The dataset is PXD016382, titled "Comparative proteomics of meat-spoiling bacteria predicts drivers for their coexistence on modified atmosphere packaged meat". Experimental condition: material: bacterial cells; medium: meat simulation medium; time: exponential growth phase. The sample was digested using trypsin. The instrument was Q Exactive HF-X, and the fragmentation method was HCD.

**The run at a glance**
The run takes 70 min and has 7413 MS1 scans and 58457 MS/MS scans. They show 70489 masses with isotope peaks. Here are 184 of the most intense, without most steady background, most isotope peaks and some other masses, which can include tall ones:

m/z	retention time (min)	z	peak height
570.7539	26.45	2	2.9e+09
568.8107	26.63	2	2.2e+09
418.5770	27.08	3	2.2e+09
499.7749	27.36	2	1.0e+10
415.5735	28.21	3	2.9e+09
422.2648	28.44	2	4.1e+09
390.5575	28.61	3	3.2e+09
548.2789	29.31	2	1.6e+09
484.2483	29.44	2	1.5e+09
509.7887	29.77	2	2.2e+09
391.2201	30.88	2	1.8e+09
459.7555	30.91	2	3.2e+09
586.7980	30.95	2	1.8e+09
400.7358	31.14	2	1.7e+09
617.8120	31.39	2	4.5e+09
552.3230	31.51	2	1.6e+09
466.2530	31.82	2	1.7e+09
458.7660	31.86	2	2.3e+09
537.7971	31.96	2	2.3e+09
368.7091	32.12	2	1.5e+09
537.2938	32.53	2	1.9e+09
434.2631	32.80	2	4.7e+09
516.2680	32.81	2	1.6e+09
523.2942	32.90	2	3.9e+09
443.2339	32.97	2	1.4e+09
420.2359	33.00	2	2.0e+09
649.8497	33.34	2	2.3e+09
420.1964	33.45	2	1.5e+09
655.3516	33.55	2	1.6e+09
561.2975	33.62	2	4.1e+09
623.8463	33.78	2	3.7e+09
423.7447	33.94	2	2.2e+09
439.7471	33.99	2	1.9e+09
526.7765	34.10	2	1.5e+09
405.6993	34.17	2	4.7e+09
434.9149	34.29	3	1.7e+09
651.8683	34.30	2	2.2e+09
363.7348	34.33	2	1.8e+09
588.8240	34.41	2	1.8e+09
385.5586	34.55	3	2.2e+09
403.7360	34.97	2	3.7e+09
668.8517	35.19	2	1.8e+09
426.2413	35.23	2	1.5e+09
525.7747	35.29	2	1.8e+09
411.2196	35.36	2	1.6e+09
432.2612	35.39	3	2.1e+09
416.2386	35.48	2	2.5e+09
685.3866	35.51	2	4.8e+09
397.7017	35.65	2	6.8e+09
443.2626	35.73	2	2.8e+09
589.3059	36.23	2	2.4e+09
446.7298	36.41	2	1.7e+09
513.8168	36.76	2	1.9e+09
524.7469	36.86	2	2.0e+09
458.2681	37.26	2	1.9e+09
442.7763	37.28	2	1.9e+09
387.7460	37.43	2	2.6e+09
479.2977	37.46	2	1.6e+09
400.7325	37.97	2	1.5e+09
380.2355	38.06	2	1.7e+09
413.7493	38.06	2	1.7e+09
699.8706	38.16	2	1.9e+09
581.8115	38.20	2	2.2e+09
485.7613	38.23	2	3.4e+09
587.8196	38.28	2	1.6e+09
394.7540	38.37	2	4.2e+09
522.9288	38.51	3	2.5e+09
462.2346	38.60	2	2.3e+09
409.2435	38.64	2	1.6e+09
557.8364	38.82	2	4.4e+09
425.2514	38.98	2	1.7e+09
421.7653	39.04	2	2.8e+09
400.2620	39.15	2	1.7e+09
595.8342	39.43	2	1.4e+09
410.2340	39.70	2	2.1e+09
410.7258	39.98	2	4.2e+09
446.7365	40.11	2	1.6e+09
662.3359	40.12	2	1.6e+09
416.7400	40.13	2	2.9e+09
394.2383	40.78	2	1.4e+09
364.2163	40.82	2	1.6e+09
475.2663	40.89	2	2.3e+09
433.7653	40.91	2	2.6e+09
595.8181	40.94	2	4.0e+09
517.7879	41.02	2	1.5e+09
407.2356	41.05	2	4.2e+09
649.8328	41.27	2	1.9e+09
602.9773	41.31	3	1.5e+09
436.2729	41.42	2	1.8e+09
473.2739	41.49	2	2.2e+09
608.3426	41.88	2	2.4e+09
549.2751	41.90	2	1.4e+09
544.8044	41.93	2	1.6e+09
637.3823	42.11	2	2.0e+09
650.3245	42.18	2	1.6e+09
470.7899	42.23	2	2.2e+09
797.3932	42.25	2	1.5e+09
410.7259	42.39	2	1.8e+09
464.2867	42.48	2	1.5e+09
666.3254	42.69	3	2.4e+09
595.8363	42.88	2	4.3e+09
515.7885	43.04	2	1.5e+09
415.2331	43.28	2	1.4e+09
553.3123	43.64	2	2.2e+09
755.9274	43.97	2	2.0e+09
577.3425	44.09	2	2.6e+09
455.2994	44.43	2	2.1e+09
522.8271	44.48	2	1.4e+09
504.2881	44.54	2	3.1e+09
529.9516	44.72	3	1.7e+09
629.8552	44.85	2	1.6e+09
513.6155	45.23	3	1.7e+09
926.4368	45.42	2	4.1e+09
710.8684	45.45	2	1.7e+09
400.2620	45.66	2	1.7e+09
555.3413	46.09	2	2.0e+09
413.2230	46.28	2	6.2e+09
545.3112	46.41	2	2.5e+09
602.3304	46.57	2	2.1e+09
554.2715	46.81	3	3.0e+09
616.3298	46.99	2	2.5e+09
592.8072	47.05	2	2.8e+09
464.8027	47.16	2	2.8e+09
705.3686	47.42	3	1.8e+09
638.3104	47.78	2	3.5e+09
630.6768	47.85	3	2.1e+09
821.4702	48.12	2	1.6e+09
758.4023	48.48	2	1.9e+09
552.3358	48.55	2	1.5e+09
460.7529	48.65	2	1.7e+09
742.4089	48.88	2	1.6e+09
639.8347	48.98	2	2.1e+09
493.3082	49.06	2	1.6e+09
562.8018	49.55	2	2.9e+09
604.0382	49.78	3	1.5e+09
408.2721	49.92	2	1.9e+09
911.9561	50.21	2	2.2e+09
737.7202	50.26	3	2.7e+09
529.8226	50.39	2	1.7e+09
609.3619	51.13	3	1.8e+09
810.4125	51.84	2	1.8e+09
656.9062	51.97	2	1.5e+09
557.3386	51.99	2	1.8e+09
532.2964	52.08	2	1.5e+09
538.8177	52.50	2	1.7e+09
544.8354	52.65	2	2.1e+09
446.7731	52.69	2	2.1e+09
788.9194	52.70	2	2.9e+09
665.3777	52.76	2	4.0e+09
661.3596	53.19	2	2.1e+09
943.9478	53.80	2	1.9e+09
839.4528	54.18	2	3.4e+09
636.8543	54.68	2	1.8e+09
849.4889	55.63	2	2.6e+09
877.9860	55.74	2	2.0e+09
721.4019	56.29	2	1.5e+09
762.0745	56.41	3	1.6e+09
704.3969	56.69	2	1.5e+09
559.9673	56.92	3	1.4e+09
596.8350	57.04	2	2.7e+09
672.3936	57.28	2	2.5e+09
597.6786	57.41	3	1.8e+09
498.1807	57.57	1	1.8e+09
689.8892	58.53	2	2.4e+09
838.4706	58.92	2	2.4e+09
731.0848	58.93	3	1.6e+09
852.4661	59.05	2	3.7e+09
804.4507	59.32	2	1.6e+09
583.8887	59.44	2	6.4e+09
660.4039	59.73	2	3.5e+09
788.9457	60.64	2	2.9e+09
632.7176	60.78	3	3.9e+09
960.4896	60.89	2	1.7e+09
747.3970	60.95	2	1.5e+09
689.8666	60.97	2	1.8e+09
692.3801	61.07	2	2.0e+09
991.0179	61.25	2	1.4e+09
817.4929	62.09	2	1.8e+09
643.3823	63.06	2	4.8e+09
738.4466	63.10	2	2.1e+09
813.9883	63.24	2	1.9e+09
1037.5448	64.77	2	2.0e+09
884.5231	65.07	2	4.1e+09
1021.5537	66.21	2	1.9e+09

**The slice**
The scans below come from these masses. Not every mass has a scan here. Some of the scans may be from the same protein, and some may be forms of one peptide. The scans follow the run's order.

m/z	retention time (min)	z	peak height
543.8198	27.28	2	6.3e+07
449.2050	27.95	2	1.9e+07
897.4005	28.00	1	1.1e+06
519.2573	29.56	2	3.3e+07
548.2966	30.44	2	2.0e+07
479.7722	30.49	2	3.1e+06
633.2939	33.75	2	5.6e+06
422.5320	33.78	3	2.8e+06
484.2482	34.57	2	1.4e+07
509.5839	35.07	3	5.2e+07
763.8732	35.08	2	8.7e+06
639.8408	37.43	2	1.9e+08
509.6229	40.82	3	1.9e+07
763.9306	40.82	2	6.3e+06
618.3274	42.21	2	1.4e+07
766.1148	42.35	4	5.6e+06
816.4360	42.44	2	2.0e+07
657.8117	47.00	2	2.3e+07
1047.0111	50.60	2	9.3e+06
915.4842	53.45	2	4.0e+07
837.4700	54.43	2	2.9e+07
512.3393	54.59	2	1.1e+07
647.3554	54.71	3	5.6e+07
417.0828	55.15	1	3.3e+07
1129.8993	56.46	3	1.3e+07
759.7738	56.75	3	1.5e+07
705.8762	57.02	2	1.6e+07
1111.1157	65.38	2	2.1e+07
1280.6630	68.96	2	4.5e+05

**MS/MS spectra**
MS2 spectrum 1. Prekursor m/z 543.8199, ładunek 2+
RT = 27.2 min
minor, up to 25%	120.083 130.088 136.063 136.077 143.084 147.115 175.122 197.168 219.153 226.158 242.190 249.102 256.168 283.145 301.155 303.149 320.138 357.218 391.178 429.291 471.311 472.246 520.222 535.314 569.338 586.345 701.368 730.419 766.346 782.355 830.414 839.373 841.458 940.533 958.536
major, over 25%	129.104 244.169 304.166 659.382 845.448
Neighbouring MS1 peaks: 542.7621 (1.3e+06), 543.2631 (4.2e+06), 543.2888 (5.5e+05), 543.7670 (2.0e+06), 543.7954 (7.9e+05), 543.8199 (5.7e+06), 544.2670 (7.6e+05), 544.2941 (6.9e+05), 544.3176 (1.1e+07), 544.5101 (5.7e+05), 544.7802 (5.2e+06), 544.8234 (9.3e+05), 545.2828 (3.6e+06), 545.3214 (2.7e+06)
Peak identities: y_1-H2O (129.104), y_1-NH3 (130.088), y_1 (147.115), b_2 (242.190), b_3 (357.218), y_7 (659.382), y_8 (730.419), b_9 (841.458), y_9 (845.448), y_10 (958.536)
What it could be:
#1 KLDAPSGTAVK - almost certain, 99%
Source protein: 4-hydroxy-tetrahydrodipicolinate reductase (dapB, A0A291KI08)

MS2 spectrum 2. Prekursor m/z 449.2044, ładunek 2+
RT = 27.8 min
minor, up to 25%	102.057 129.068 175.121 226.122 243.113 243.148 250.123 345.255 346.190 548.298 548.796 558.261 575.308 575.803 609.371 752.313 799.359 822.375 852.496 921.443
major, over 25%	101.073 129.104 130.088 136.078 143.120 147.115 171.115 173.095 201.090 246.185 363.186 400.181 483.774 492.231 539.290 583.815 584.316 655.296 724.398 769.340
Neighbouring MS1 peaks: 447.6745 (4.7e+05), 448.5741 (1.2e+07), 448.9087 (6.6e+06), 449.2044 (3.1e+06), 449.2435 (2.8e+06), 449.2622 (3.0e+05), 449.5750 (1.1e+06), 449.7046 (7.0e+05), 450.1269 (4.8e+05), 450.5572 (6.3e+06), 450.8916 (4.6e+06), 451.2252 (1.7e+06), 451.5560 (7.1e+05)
Peak identities: a_2 (101.073), imm E (102.057), b_2 (129.068), imm Y (136.078), y_1 (175.121), b_3 (243.113), y_3 (363.186), y_4 (492.231), y_5 (655.296), y_6-NH3 (752.313), y_6 (769.340), y_7-H2O (822.375)
What it could be:
#1 GANYEGMR - almost certain, 99%
Source protein: 4-hydroxy-tetrahydrodipicolinate reductase (dapB, A0A291KI08)

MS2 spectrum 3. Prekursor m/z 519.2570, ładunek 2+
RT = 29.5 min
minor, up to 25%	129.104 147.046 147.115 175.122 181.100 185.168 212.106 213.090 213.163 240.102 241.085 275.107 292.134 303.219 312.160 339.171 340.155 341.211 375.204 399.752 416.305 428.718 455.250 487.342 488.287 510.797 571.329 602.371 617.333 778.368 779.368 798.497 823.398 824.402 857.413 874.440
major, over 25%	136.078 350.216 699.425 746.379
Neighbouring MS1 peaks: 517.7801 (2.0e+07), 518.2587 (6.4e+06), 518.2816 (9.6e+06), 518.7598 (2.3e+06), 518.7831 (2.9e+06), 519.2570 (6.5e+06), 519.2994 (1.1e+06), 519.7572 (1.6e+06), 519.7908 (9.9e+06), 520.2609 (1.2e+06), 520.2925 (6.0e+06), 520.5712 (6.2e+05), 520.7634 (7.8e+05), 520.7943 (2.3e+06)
Peak identities: imm Y (136.078), y_1 (175.122), b_2-NH3 (275.107), b_2 (292.134), y_3 (375.204), y_7-H2O++ (428.718), y_4 (488.287), y_5 (617.333), y_6 (746.379), y_7-NH3 (857.413), y_7 (874.440)
What it could be:
#1 YQEEIAER - almost certain, 99%
Source protein: Dihydroorotate dehydrogenase B (NAD(+)), electron transfer subunit (pyrK, A0A1D2LXU4)

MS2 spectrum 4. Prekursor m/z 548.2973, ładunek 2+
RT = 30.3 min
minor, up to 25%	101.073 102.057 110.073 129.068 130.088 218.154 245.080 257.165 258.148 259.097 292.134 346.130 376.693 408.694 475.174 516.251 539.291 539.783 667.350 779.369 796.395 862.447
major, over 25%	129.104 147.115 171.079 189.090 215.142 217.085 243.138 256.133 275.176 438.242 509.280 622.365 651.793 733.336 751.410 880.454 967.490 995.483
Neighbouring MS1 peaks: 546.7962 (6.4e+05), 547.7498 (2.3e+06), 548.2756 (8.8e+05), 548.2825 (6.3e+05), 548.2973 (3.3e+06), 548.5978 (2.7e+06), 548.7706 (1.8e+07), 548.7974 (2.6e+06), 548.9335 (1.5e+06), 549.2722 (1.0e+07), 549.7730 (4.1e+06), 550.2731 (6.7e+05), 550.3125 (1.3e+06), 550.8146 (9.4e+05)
Peak identities: y_1-NH3 (130.088), y_1 (147.115), y_2 (218.154), precursor-H2O++ (539.291), precursor-NH3++ (539.783), b_7 (779.369), y_9 (967.490)
What it could be:
#1 KGTDTFEVAK - highly likely, 90%
Source protein: HTH cro/C1-type domain-containing protein (BTBSAS_10123, A0A1D2LX34)

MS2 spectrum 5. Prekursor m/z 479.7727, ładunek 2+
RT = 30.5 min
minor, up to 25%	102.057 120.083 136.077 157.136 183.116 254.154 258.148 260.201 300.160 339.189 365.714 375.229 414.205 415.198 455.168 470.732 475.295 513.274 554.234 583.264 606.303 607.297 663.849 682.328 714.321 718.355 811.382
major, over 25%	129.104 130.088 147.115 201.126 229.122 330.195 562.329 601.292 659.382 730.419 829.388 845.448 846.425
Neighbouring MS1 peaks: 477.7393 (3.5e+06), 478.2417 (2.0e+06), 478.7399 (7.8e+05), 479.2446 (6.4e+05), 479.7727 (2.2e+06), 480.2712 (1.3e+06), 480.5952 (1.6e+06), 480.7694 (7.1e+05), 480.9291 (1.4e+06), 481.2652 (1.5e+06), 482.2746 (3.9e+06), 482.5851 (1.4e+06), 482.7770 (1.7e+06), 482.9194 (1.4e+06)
Relative to scan 1, the neutral mass is about 128.09 Da lighter. The peaks in common include scan 1's y_1, y_7, y_8 and y_9. Moved by the same mass: scan 1's b_3 to 229.122 (b_2 here).
Peak identities: y_1-H2O (129.104), y_1-NH3 (130.088), y_1 (147.115), a_2 (201.126), b_2 (229.122), b_3 (300.160), y_7++ (330.195), y_8++ (365.714), internal PSGTA (414.205), y_5 (475.295), internal PSGTAV (513.274), y_6 (562.329), y_7 (659.382), y_8 (730.419), y_9 (845.448)
What it could be:
#1 LDAPSGTAVK - almost certain, 99%
Source protein: 4-hydroxy-tetrahydrodipicolinate reductase (dapB, A0A291KI08)

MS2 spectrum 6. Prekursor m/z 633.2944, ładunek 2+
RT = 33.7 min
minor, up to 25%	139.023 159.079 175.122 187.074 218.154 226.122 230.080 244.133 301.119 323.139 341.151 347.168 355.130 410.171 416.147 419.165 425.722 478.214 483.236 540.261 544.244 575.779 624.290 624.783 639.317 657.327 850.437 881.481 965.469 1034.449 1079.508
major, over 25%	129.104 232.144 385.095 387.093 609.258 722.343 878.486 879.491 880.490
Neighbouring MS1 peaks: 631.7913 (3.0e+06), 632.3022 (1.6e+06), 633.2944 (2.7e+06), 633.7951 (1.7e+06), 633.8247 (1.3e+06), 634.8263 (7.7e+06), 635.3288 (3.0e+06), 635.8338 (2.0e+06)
Peak identities: a_2 (159.079), y_1 (175.122), b_2 (187.074), internal ND (230.080), y_2 (232.144), internal DK (244.133), b_3 (301.119), y_3 (347.168), b_4 (416.147), y_7++ (425.722), y_4 (478.214), y_8++ (483.236), y_9++ (540.261), b_5 (544.244), y_10++ (575.779), y_5 (609.258), precursor-H2O++ (624.290), precursor-NH3++ (624.783), b_6-H2O (639.317), b_6 (657.327), y_6 (722.343), y_7 (850.437), y_8 (965.469), b_9 (1034.449), y_9 (1079.508)
What it could be:
#1 DANDKLMMDGR - almost certain, 99%
Source protein: Multifunctional fusion protein (secF, A0A1D2LTY8)

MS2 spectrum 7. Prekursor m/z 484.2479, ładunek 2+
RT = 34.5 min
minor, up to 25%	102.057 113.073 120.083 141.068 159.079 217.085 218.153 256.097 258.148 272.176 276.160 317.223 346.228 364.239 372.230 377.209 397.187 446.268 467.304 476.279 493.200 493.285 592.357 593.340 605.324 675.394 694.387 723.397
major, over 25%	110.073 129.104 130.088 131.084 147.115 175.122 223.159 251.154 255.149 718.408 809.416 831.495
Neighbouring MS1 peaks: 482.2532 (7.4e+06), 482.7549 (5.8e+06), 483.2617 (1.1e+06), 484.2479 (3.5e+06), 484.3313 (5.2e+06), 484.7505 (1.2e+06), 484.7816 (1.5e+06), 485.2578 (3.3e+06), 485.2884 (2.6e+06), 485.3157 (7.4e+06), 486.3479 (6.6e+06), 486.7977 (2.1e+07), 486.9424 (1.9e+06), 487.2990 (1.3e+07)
Peak identities: imm E (102.057), imm F (120.083), y_1-H2O (129.104), y_1-NH3 (130.088), a_2 (131.084), b_2-H2O (141.068), y_1 (147.115), b_2 (159.079), y_2 (218.153), b_3-H2O (256.097), y_3 (317.223), y_4 (446.268), internal DTFE (493.200), y_5 (593.340), y_6 (694.387), y_7 (809.416)
What it could be:
#1 GTDTFEVAK - almost certain, 99%
Source protein: HTH cro/C1-type domain-containing protein (BTBSAS_10123, A0A1D2LX34)

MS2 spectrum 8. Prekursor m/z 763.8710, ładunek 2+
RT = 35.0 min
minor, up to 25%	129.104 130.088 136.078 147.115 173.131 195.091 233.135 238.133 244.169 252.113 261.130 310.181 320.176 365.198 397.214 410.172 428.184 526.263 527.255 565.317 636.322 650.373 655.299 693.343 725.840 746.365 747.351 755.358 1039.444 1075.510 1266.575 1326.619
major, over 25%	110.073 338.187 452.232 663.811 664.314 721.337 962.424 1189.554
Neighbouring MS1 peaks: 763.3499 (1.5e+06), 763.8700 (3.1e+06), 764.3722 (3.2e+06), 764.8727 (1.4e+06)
Peak identities: imm H (110.073), y_1-H2O (129.104), y_1-NH3 (130.088), imm Y (136.078), y_1 (147.115), a_2 (173.131), internal HN (252.113), y_2 (310.181), b_3-H2O (320.176), b_3 (338.187), internal IHN (365.198), y_3 (397.214), b_4 (452.232), y_4 (526.263), b_5 (565.317), y_11-NH3++ (655.299), y_11++ (663.811), y_11++ 13C (664.314), precursor-NH3++ (755.358), y_8 (962.424), y_9 (1075.510), y_10 (1189.554), y_11 (1326.619)
What it could be:
#1 SIHNISEGYESYK - almost certain, 99%
Source protein: Multifunctional fusion protein (secF, A0A1D2LTY8)

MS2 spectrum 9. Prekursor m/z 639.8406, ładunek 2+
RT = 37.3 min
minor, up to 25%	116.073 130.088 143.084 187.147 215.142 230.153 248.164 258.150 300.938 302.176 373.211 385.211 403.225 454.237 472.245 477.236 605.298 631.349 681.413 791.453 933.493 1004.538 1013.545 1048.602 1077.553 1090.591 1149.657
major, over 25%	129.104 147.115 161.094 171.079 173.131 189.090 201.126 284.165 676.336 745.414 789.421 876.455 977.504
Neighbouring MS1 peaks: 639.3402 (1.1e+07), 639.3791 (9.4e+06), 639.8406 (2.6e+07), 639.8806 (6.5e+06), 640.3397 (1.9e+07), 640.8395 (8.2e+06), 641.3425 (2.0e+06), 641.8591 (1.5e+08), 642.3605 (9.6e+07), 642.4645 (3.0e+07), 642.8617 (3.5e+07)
Peak identities: y_1-H2O (129.104), y_1-NH3 (130.088), y_1 (147.115), a_2 (161.094), b_2-H2O (171.079), internal TL-CO (187.147), b_2 (189.090), internal TL (215.142), y_2-H2O (230.153), y_2 (248.164), b_3-H2O (284.165), b_3 (302.176), internal TSIA (373.211), b_4-H2O (385.211), b_4 (403.225), b_5-H2O (472.245), y_4 (477.236), y_5 (605.298), y_6 (676.336), y_7 (789.421), y_8 (876.455), y_9 (977.504), y_10 (1090.591)
What it could be:
#1 STLTSIAQNDTK - almost certain, 99%
Source protein: HTH cro/C1-type domain-containing protein (BTBSAS_10123, A0A1D2LX34)
Further peaks fit a co-eluting peptide: SLGSSTPINM(ox)VR/2 at m/z 639.34, with b_2 (201.126), b_3 (258.150), y_6 (745.414), y_8 (933.493), y_10 (1077.553)

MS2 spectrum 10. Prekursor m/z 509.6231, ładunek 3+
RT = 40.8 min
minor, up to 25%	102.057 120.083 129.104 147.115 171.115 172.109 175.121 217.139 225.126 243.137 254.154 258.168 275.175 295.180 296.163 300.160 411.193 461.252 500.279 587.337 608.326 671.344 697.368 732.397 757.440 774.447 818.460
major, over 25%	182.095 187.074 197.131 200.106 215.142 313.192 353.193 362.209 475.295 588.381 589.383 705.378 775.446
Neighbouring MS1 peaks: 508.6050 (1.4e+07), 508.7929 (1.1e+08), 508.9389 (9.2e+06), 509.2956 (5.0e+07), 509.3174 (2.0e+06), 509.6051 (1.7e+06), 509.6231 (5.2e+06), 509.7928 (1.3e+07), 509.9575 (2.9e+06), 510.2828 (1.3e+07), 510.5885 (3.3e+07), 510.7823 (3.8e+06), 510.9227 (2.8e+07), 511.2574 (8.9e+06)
Peak identities: y_1 (175.121), y_5 (587.337), b_6 (671.344), y_7 (757.440)
What it could be:
#1 NKEDLAVAVNQGLR - highly likely, 90%
Source protein: Multifunctional fusion protein (secF, A0A1D2LTY8)

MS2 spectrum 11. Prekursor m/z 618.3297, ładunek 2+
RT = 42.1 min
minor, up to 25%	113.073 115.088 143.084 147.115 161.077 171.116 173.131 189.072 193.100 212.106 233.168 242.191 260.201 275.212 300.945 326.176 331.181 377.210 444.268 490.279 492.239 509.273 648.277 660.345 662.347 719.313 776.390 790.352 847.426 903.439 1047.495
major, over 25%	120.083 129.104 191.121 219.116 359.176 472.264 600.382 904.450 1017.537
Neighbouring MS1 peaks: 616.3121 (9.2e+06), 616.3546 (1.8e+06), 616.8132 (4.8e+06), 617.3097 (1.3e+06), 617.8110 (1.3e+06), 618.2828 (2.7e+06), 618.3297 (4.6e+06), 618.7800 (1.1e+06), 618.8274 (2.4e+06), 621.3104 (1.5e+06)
Peak identities: imm F (120.083), y_1-H2O (129.104), y_1 (147.115), internal IG (171.116), a_2 (191.121), b_2 (219.116), y_3 (377.210), y_4 (492.239), y_10++ (509.273), y_6 (662.347), y_7 (776.390), y_8 (847.426), y_9 (904.450), y_10 (1017.537)
What it could be:
#1 AFIGANGIDTEK - almost certain, 99%
Source protein: DeoR/GlpR transcriptional regulator (fruR, A0A1D2KVH2)

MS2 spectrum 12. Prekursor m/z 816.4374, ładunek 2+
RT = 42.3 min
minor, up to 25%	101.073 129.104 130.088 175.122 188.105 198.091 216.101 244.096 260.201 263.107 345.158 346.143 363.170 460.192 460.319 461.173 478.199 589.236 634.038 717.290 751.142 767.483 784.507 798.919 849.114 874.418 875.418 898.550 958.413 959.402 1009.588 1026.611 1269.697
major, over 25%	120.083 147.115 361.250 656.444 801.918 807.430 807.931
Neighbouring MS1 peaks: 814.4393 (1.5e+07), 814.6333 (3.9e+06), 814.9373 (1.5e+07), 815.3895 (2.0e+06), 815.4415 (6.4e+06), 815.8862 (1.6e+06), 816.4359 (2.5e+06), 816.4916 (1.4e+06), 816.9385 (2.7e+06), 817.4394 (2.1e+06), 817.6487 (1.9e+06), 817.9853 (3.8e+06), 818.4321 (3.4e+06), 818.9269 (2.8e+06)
Peak identities: a_1 (101.073), imm F (120.083), y_1-H2O (129.104), y_1-NH3 (130.088), y_1 (147.115), a_2 (188.105), b_2-H2O (198.091), b_2 (216.101), internal DQ (244.096), y_2 (260.201), internal FD (263.107), b_3-H2O (345.158), b_3-NH3 (346.143), y_3 (361.250), b_3 (363.170), b_4-H2O (460.192), y_4 (460.319), b_4-NH3 (461.173), b_4 (478.199), b_5-NH3 (589.236), y_6 (656.444), b_6-NH3 (717.290), y_7-NH3 (767.483), y_7 (784.507), precursor-H2O++ (807.430), precursor-H2O++ 13C (807.931), y_8 (898.550), b_8-H2O (958.413), b_8-NH3 (959.402), y_9-NH3 (1009.588), y_9 (1026.611), y_11 (1269.697)
What it could be:
#1 QSFDQQNQPVVTLK - almost certain, 99%
Source protein: Multifunctional fusion protein (secF, A0A1D2LTY8)

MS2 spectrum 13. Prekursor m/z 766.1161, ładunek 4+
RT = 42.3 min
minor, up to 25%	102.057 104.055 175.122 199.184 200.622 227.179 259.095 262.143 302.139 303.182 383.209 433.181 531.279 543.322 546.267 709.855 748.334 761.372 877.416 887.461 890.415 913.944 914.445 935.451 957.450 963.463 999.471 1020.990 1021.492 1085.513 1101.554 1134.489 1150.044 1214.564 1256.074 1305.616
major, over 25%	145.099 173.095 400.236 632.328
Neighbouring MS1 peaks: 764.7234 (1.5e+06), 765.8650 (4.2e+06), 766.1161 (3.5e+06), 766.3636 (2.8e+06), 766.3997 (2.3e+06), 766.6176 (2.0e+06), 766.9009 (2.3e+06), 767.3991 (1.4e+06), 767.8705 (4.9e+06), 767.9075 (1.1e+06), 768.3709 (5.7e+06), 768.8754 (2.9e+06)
Peak identities: imm E (102.057), imm M (104.055), a_2 (145.099), b_2 (173.095), y_1 (175.122), y_4++ (200.622), internal EE (259.095), b_3 (302.139), y_3 (303.182), y_4-NH3 (383.209), y_4 (400.236), b_4 (433.181), y_5 (531.279), b_5 (546.267), y_6 (632.328), y_7 (761.372), y_8 (890.415), b_16++ (913.944), b_16++ 13C (914.445), b_18++ (1020.990), b_18++ 13C (1021.492), b_19++ (1085.513), y_10 (1134.489), b_20++ (1150.044), b_21++ (1214.564), b_22-H2O++ (1256.074), y_23-NH3++ (1305.616)
What it could be:
#1 TAEMIAEVRPEHYQGNVDEEETMPGAR picked at isotope +2 - almost certain, 99%
Source protein: 4-hydroxy-tetrahydrodipicolinate reductase (dapB, A0A291KI08)

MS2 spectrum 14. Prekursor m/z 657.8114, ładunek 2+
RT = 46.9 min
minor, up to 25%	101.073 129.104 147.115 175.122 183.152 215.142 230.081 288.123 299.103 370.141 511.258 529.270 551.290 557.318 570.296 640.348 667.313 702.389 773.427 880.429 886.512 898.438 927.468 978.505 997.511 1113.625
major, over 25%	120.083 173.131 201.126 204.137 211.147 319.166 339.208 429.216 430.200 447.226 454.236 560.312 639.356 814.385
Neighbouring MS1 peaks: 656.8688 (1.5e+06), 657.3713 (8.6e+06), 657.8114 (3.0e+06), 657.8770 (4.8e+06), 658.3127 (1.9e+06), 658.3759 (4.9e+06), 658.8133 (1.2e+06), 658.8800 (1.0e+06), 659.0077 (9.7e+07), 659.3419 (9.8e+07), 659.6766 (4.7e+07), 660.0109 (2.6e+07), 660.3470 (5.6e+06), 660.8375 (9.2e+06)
Peak identities: imm F (120.083), y_1 (175.122), b_2 (230.081), b_3-H2O (299.103), b_4-H2O (370.141), y_5 (667.313), y_6 (814.385), y_7 (927.468)
What it could be:
#1 DNSALFAEYER - almost certain, 99%
Source protein: HTH cro/C1-type domain-containing protein (BTBSAS_10123, A0A1D2LX34)

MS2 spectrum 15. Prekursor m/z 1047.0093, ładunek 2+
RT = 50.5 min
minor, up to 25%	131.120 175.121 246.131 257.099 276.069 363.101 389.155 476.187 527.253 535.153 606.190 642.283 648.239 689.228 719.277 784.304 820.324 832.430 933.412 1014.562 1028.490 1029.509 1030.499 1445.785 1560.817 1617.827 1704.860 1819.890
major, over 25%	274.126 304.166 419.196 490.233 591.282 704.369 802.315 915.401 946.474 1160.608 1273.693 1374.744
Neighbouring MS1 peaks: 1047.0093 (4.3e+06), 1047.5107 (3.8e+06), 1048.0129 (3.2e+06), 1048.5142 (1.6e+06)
Peak identities: y_1 (175.121), a_2 (246.131), b_2 (274.126), internal C(cam)D (276.069), y_2 (304.166), internal C(cam)DS (363.101), b_3 (389.155), y_3 (419.196), b_4 (476.187), y_4 (490.233), y_5 (591.282), b_6 (648.239), y_6 (704.369), b_7 (719.277), b_8-H2O (802.315), b_8 (820.324), y_7 (832.430), b_9-H2O (915.401), b_9 (933.412), y_8 (946.474), b_10-H2O (1028.490), y_9-H2O (1029.509), y_9-NH3 (1030.499), y_10 (1160.608), y_11 (1273.693), y_12 (1374.744), y_13 (1445.785), y_14 (1560.817), y_15 (1617.827), y_16 (1704.860), y_17 (1819.890)
What it could be:
#1 IC(cam)DSGDATLITNQLTADER - almost certain, 99%
Source protein: DeoR/GlpR transcriptional regulator (fruR, A0A1D2KVH2)

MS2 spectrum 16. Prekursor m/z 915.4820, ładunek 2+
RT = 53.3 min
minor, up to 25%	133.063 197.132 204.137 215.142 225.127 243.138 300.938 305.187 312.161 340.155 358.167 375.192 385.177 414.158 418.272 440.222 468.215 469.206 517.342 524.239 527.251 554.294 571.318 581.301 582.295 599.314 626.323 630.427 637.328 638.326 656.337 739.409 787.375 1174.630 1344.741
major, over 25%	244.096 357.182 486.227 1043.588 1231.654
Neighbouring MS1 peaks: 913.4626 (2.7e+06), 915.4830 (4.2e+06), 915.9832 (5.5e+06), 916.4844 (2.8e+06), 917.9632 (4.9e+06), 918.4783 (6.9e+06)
Peak identities: y_2 (204.137), a_2 (215.142), b_2-H2O (225.127), b_2 (243.138), internal DQ (244.096), y_3 (305.187), b_3-H2O (340.155), internal LDQ (357.182), b_3 (358.167), y_4 (418.272), b_4-H2O (468.215), b_4 (486.227), y_5 (517.342), internal PSNDI (527.251), a_5 (571.318), b_5-H2O (581.301), b_5 (599.314), internal PSNDIV (626.323), y_6 (630.427), b_6-H2O (638.326), b_6 (656.337), b_7 (787.375), y_10 (1043.588), y_11 (1174.630), y_12 (1231.654), y_13 (1344.741)
What it could be:
#1 ELDQIGMPSNDIVLTGK - almost certain, 99%
Source protein: Multifunctional fusion protein (secF, A0A1D2LTY8)

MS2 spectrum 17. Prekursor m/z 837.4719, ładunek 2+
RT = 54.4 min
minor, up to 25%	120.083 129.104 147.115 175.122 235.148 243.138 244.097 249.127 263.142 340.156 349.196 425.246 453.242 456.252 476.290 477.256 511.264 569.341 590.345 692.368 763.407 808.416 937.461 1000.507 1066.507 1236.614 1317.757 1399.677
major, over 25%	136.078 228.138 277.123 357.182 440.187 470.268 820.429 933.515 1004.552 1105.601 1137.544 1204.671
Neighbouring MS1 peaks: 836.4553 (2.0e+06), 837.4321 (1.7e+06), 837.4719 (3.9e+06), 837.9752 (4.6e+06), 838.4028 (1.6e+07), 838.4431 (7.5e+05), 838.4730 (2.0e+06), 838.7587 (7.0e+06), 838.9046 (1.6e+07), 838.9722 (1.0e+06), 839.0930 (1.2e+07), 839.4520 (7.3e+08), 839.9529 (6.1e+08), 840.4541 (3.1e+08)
Peak identities: y_1 (175.122), b_2 (228.138), internal EL (243.138), internal NE (244.097), b_3-NH3 (340.156), b_3 (357.182), b_4-NH3 (453.242), internal NELV (456.252), b_4 (470.268), y_4 (476.290), b_5 (569.341), y_6 (692.368), y_7 (763.407), y_8 (820.429), y_9 (933.515), y_10 (1004.552), y_11 (1105.601), y_12 (1204.671), y_13 (1317.757)
What it could be:
#1 LNELVTALGASESTIR - almost certain, 99%
Source protein: DeoR/GlpR transcriptional regulator (fruR, A0A1D2KVH2)

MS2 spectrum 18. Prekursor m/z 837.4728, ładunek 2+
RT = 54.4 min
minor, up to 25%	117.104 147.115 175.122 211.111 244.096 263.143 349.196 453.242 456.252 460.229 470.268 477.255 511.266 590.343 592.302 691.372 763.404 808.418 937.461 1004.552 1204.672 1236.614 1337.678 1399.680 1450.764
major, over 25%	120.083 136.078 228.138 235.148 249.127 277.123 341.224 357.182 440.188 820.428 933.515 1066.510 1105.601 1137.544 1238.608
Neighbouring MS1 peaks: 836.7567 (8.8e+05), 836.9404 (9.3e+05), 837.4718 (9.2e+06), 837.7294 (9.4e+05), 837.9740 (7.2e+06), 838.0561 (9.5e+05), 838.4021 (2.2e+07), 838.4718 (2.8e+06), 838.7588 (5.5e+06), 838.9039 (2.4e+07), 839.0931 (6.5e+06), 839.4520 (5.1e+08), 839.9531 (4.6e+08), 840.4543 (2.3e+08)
The same precursor as scan 17 and at about the same time. Shared peaks include that scan's b_4, y_1, y_7, y_8, y_9, y_10, y_11 and y_12.
Peak identities: y_1 (175.122), b_2-NH3 (211.111), b_2 (228.138), b_3 (357.182), b_4-NH3 (453.242), internal NELV (456.252), b_4 (470.268), y_7 (763.404), y_8 (820.428), y_9 (933.515), y_10 (1004.552), y_11 (1105.601), y_12 (1204.672)
What it could be:
#1 LNELVTALGASESTIR - almost certain, 99%
Source protein: DeoR/GlpR transcriptional regulator (fruR, A0A1D2KVH2)

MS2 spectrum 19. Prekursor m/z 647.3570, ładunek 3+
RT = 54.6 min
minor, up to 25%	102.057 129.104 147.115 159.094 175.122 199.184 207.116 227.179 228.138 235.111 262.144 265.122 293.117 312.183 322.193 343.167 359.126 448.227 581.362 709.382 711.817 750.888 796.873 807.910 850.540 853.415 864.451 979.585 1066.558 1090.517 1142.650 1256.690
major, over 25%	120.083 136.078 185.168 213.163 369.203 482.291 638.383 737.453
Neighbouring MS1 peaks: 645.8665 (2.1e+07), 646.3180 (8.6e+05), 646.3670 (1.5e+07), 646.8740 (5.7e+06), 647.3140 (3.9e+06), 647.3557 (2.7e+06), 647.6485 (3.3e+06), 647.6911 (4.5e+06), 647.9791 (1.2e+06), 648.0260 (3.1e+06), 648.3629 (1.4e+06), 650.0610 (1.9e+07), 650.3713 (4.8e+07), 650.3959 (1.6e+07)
Peak identities: imm E (102.057), imm Y (136.078), y_1 (175.122), a_2 (185.168), b_2 (213.163), internal LN (228.138), internal YE-CO (265.122), internal YE (293.117), y_2 (312.183), internal LND (343.167), internal NDE (359.126), y_3 (369.203), y_4 (482.291), y_5 (581.362), y_6 (638.383), y_7 (737.453), y_13++ (750.888), y_14++ (807.910), y_8 (850.540), y_15++ (864.451), y_9 (979.585), b_9 (1090.517), y_10 (1142.650), y_11 (1256.690)
What it could be:
#1 LVLNDENYELVGVLGHR - almost certain, 99%
Source protein: 4-hydroxy-tetrahydrodipicolinate reductase (dapB, A0A291KI08)

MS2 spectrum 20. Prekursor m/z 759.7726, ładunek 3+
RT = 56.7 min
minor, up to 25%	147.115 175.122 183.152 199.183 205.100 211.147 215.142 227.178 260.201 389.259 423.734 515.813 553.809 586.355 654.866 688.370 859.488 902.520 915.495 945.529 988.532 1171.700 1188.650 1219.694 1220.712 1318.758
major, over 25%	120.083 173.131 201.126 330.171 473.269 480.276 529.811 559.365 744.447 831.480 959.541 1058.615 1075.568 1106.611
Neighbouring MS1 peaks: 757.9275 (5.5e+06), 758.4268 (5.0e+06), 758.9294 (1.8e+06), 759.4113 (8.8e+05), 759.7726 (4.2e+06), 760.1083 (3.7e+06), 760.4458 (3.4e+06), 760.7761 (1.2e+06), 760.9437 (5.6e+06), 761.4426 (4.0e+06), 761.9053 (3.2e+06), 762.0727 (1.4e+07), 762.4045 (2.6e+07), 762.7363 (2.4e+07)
Peak identities: imm F (120.083), y_1 (175.122), a_2 (183.152), internal LI-CO (199.183), internal FG (205.100), b_2 (211.147), internal LT (215.142), internal LI (227.178), y_3 (389.259), b_9++ (480.276), b_10++ (529.811), y_11++ (553.809), y_5 (559.365), b_11++ (586.355), y_7 (744.447), y_8 (831.480), y_9 (902.520), b_9 (959.541), b_10 (1058.615), y_11 (1106.611), b_11 (1171.700), y_12 (1219.694)
What it could be:
#1 LPGLIAHQEVLFGASGQGLTIR - highly likely, 90%
Source protein: 4-hydroxy-tetrahydrodipicolinate reductase (dapB, A0A291KI08)

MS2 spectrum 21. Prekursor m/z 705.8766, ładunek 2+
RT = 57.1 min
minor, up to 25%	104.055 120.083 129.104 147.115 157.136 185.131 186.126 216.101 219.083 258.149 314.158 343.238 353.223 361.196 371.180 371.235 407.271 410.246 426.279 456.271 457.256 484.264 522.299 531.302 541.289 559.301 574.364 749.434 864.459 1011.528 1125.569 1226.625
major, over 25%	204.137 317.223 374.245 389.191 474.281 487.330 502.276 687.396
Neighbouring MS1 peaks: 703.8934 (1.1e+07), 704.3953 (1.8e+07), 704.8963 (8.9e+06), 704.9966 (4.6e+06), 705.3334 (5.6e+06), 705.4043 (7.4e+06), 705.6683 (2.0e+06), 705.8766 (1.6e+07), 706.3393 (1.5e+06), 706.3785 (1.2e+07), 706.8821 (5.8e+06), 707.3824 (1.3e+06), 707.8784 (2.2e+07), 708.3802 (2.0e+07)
Peak identities: imm F (120.083), y_1-H2O (129.104), y_1 (147.115), a_2 (157.136), b_2 (185.131), y_3 (407.271), y_4 (522.299), y_6 (749.434), y_7 (864.459), y_8 (1011.528), y_9 (1125.569), y_10 (1226.625)
What it could be:
#1 LATNFDNIDFLK - almost certain, 99%
Source protein: Multifunctional fusion protein (secF, A0A1D2LTY8)

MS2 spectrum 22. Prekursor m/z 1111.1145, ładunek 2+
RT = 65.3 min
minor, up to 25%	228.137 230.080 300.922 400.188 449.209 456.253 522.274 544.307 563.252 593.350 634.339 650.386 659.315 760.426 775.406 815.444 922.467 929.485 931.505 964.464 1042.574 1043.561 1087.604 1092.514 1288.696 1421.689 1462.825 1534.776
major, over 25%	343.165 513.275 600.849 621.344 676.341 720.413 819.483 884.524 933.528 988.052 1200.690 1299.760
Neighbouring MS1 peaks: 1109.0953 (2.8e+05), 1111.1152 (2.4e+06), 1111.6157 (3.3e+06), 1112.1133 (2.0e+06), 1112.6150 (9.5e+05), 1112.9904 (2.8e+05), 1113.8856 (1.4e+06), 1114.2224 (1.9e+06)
Peak identities: internal NI (228.137), internal DN (230.080), internal LDN (343.165), internal GLDN (400.188), internal YGLD (449.209), y_4-H2O (456.253), b_5 (522.274), b_11++ (544.307), a_6 (593.350), b_12++ (600.849), b_6 (621.344), b_13++ (650.386), b_7 (720.413), b_15++ (760.426), b_8 (819.483), y_8 (922.467), b_18++ (931.505), b_9 (933.528), b_19++ (988.052), b_11 (1087.604), b_12 (1200.690), y_12 (1288.696), b_13 (1299.760), b_14 (1462.825)
What it could be:
#1 LGVDHVVVNPGLVYGLDNILD - almost certain, 99%
Source protein: 4-hydroxy-tetrahydrodipicolinate reductase (dapB, A0A291KI08)
Further peaks fit a co-eluting peptide: VFGGLTLLDTLQSQDGMASLR/2 at m/z 1111.60, with y_6 (634.339), y_9 (964.464), y_13 (1421.689), y_14 (1534.776)

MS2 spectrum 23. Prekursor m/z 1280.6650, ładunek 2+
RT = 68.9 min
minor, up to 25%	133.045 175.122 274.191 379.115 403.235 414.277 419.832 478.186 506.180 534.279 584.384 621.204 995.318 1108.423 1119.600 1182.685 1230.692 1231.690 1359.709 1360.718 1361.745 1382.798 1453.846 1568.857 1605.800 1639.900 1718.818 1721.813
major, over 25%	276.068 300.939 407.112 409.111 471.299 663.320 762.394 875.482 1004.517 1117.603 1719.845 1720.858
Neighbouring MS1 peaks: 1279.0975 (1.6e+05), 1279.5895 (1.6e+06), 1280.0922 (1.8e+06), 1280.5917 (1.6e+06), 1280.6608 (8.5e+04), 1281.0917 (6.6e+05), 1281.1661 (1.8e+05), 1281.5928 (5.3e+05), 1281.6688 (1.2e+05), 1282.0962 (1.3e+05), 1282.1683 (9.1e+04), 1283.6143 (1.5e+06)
Peak identities: y_4 (414.277), y_5 (471.299), y_6 (584.384), y_12 (1182.685), y_14 (1382.798), y_15 (1453.846), y_16 (1568.857), y_17 (1639.900)
What it could be:
#1 VDGDGTQTFADATVGDVLDVIGPLGK - highly likely, 90%
Source protein: Dihydroorotate dehydrogenase B (NAD(+)), electron transfer subunit (pyrK, A0A1D2LXU4)

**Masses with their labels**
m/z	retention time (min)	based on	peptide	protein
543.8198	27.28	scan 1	KLDAPSGTAVK	dapB
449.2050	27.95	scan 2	GANYEGMR	dapB
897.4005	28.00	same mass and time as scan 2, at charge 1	GANYEGMR	dapB
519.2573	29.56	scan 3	YQEEIAER	pyrK
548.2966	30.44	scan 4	KGTDTFEVAK	HTH cro/C1-type domain-containing protein (A0A1D2LX34)
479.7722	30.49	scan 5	LDAPSGTAVK	dapB
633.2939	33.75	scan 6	DANDKLMMDGR	secF
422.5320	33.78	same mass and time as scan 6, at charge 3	DANDKLMMDGR	secF
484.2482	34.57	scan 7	GTDTFEVAK	HTH cro/C1-type domain-containing protein (A0A1D2LX34)
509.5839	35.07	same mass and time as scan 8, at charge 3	SIHNISEGYESYK	secF
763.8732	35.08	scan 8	SIHNISEGYESYK	secF
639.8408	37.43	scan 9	STLTSIAQNDTK	HTH cro/C1-type domain-containing protein (A0A1D2LX34)
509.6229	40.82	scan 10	NKEDLAVAVNQGLR	secF
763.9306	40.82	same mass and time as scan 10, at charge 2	NKEDLAVAVNQGLR	secF
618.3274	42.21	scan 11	AFIGANGIDTEK	fruR
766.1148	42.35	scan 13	TAEMIAEVRPEHYQGNVDEEETMPGAR picked at isotope +2	dapB
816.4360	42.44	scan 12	QSFDQQNQPVVTLK	secF
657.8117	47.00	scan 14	DNSALFAEYER	HTH cro/C1-type domain-containing protein (A0A1D2LX34)
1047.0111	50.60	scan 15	IC(cam)DSGDATLITNQLTADER	fruR
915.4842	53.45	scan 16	ELDQIGMPSNDIVLTGK	secF
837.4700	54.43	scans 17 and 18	LNELVTALGASESTIR	fruR
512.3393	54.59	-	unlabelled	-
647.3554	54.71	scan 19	LVLNDENYELVGVLGHR	dapB
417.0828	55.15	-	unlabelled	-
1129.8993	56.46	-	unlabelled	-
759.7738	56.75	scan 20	LPGLIAHQEVLFGASGQGLTIR	dapB
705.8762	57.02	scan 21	LATNFDNIDFLK	secF
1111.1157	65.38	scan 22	LGVDHVVVNPGLVYGLDNILD	dapB
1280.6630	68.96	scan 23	VDGDGTQTFADATVGDVLDVIGPLGK	pyrK

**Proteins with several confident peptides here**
- Scans 1, 2, 5, 13, 19, 20 and 22: 7 peptides of 4-hydroxy-tetrahydrodipicolinate reductase (dapB, A0A291KI08). These scans cover residues 23-39, 160-205, 211-232 and 247-267 of its 267 residues.
- Scans 3 and 23: 2 peptides of Dihydroorotate dehydrogenase B (NAD(+)), electron transfer subunit (pyrK, A0A1D2LXU4). These scans cover residues 10-17 and 70-95 of its 254 residues.
- Scans 4, 7, 9 and 14: 4 peptides of HTH cro/C1-type domain-containing protein (BTBSAS_10123, A0A1D2LX34). These scans cover residues 29-40, 103-112 and 136-146 of its 202 residues.
- Scans 6, 8, 10, 12, 16 and 21: 6 peptides of Multifunctional fusion protein (secF, A0A1D2LTY8). These scans cover residues 119-129, 138-151, 428-452, 505-521 and 658-671 of its 756 residues.
- Scans 11, 15, 17 and 18: 3 peptides of DeoR/GlpR transcriptional regulator (fruR, A0A1D2KVH2). These scans cover residues 22-37, 167-178 and 218-236 of its 248 residues.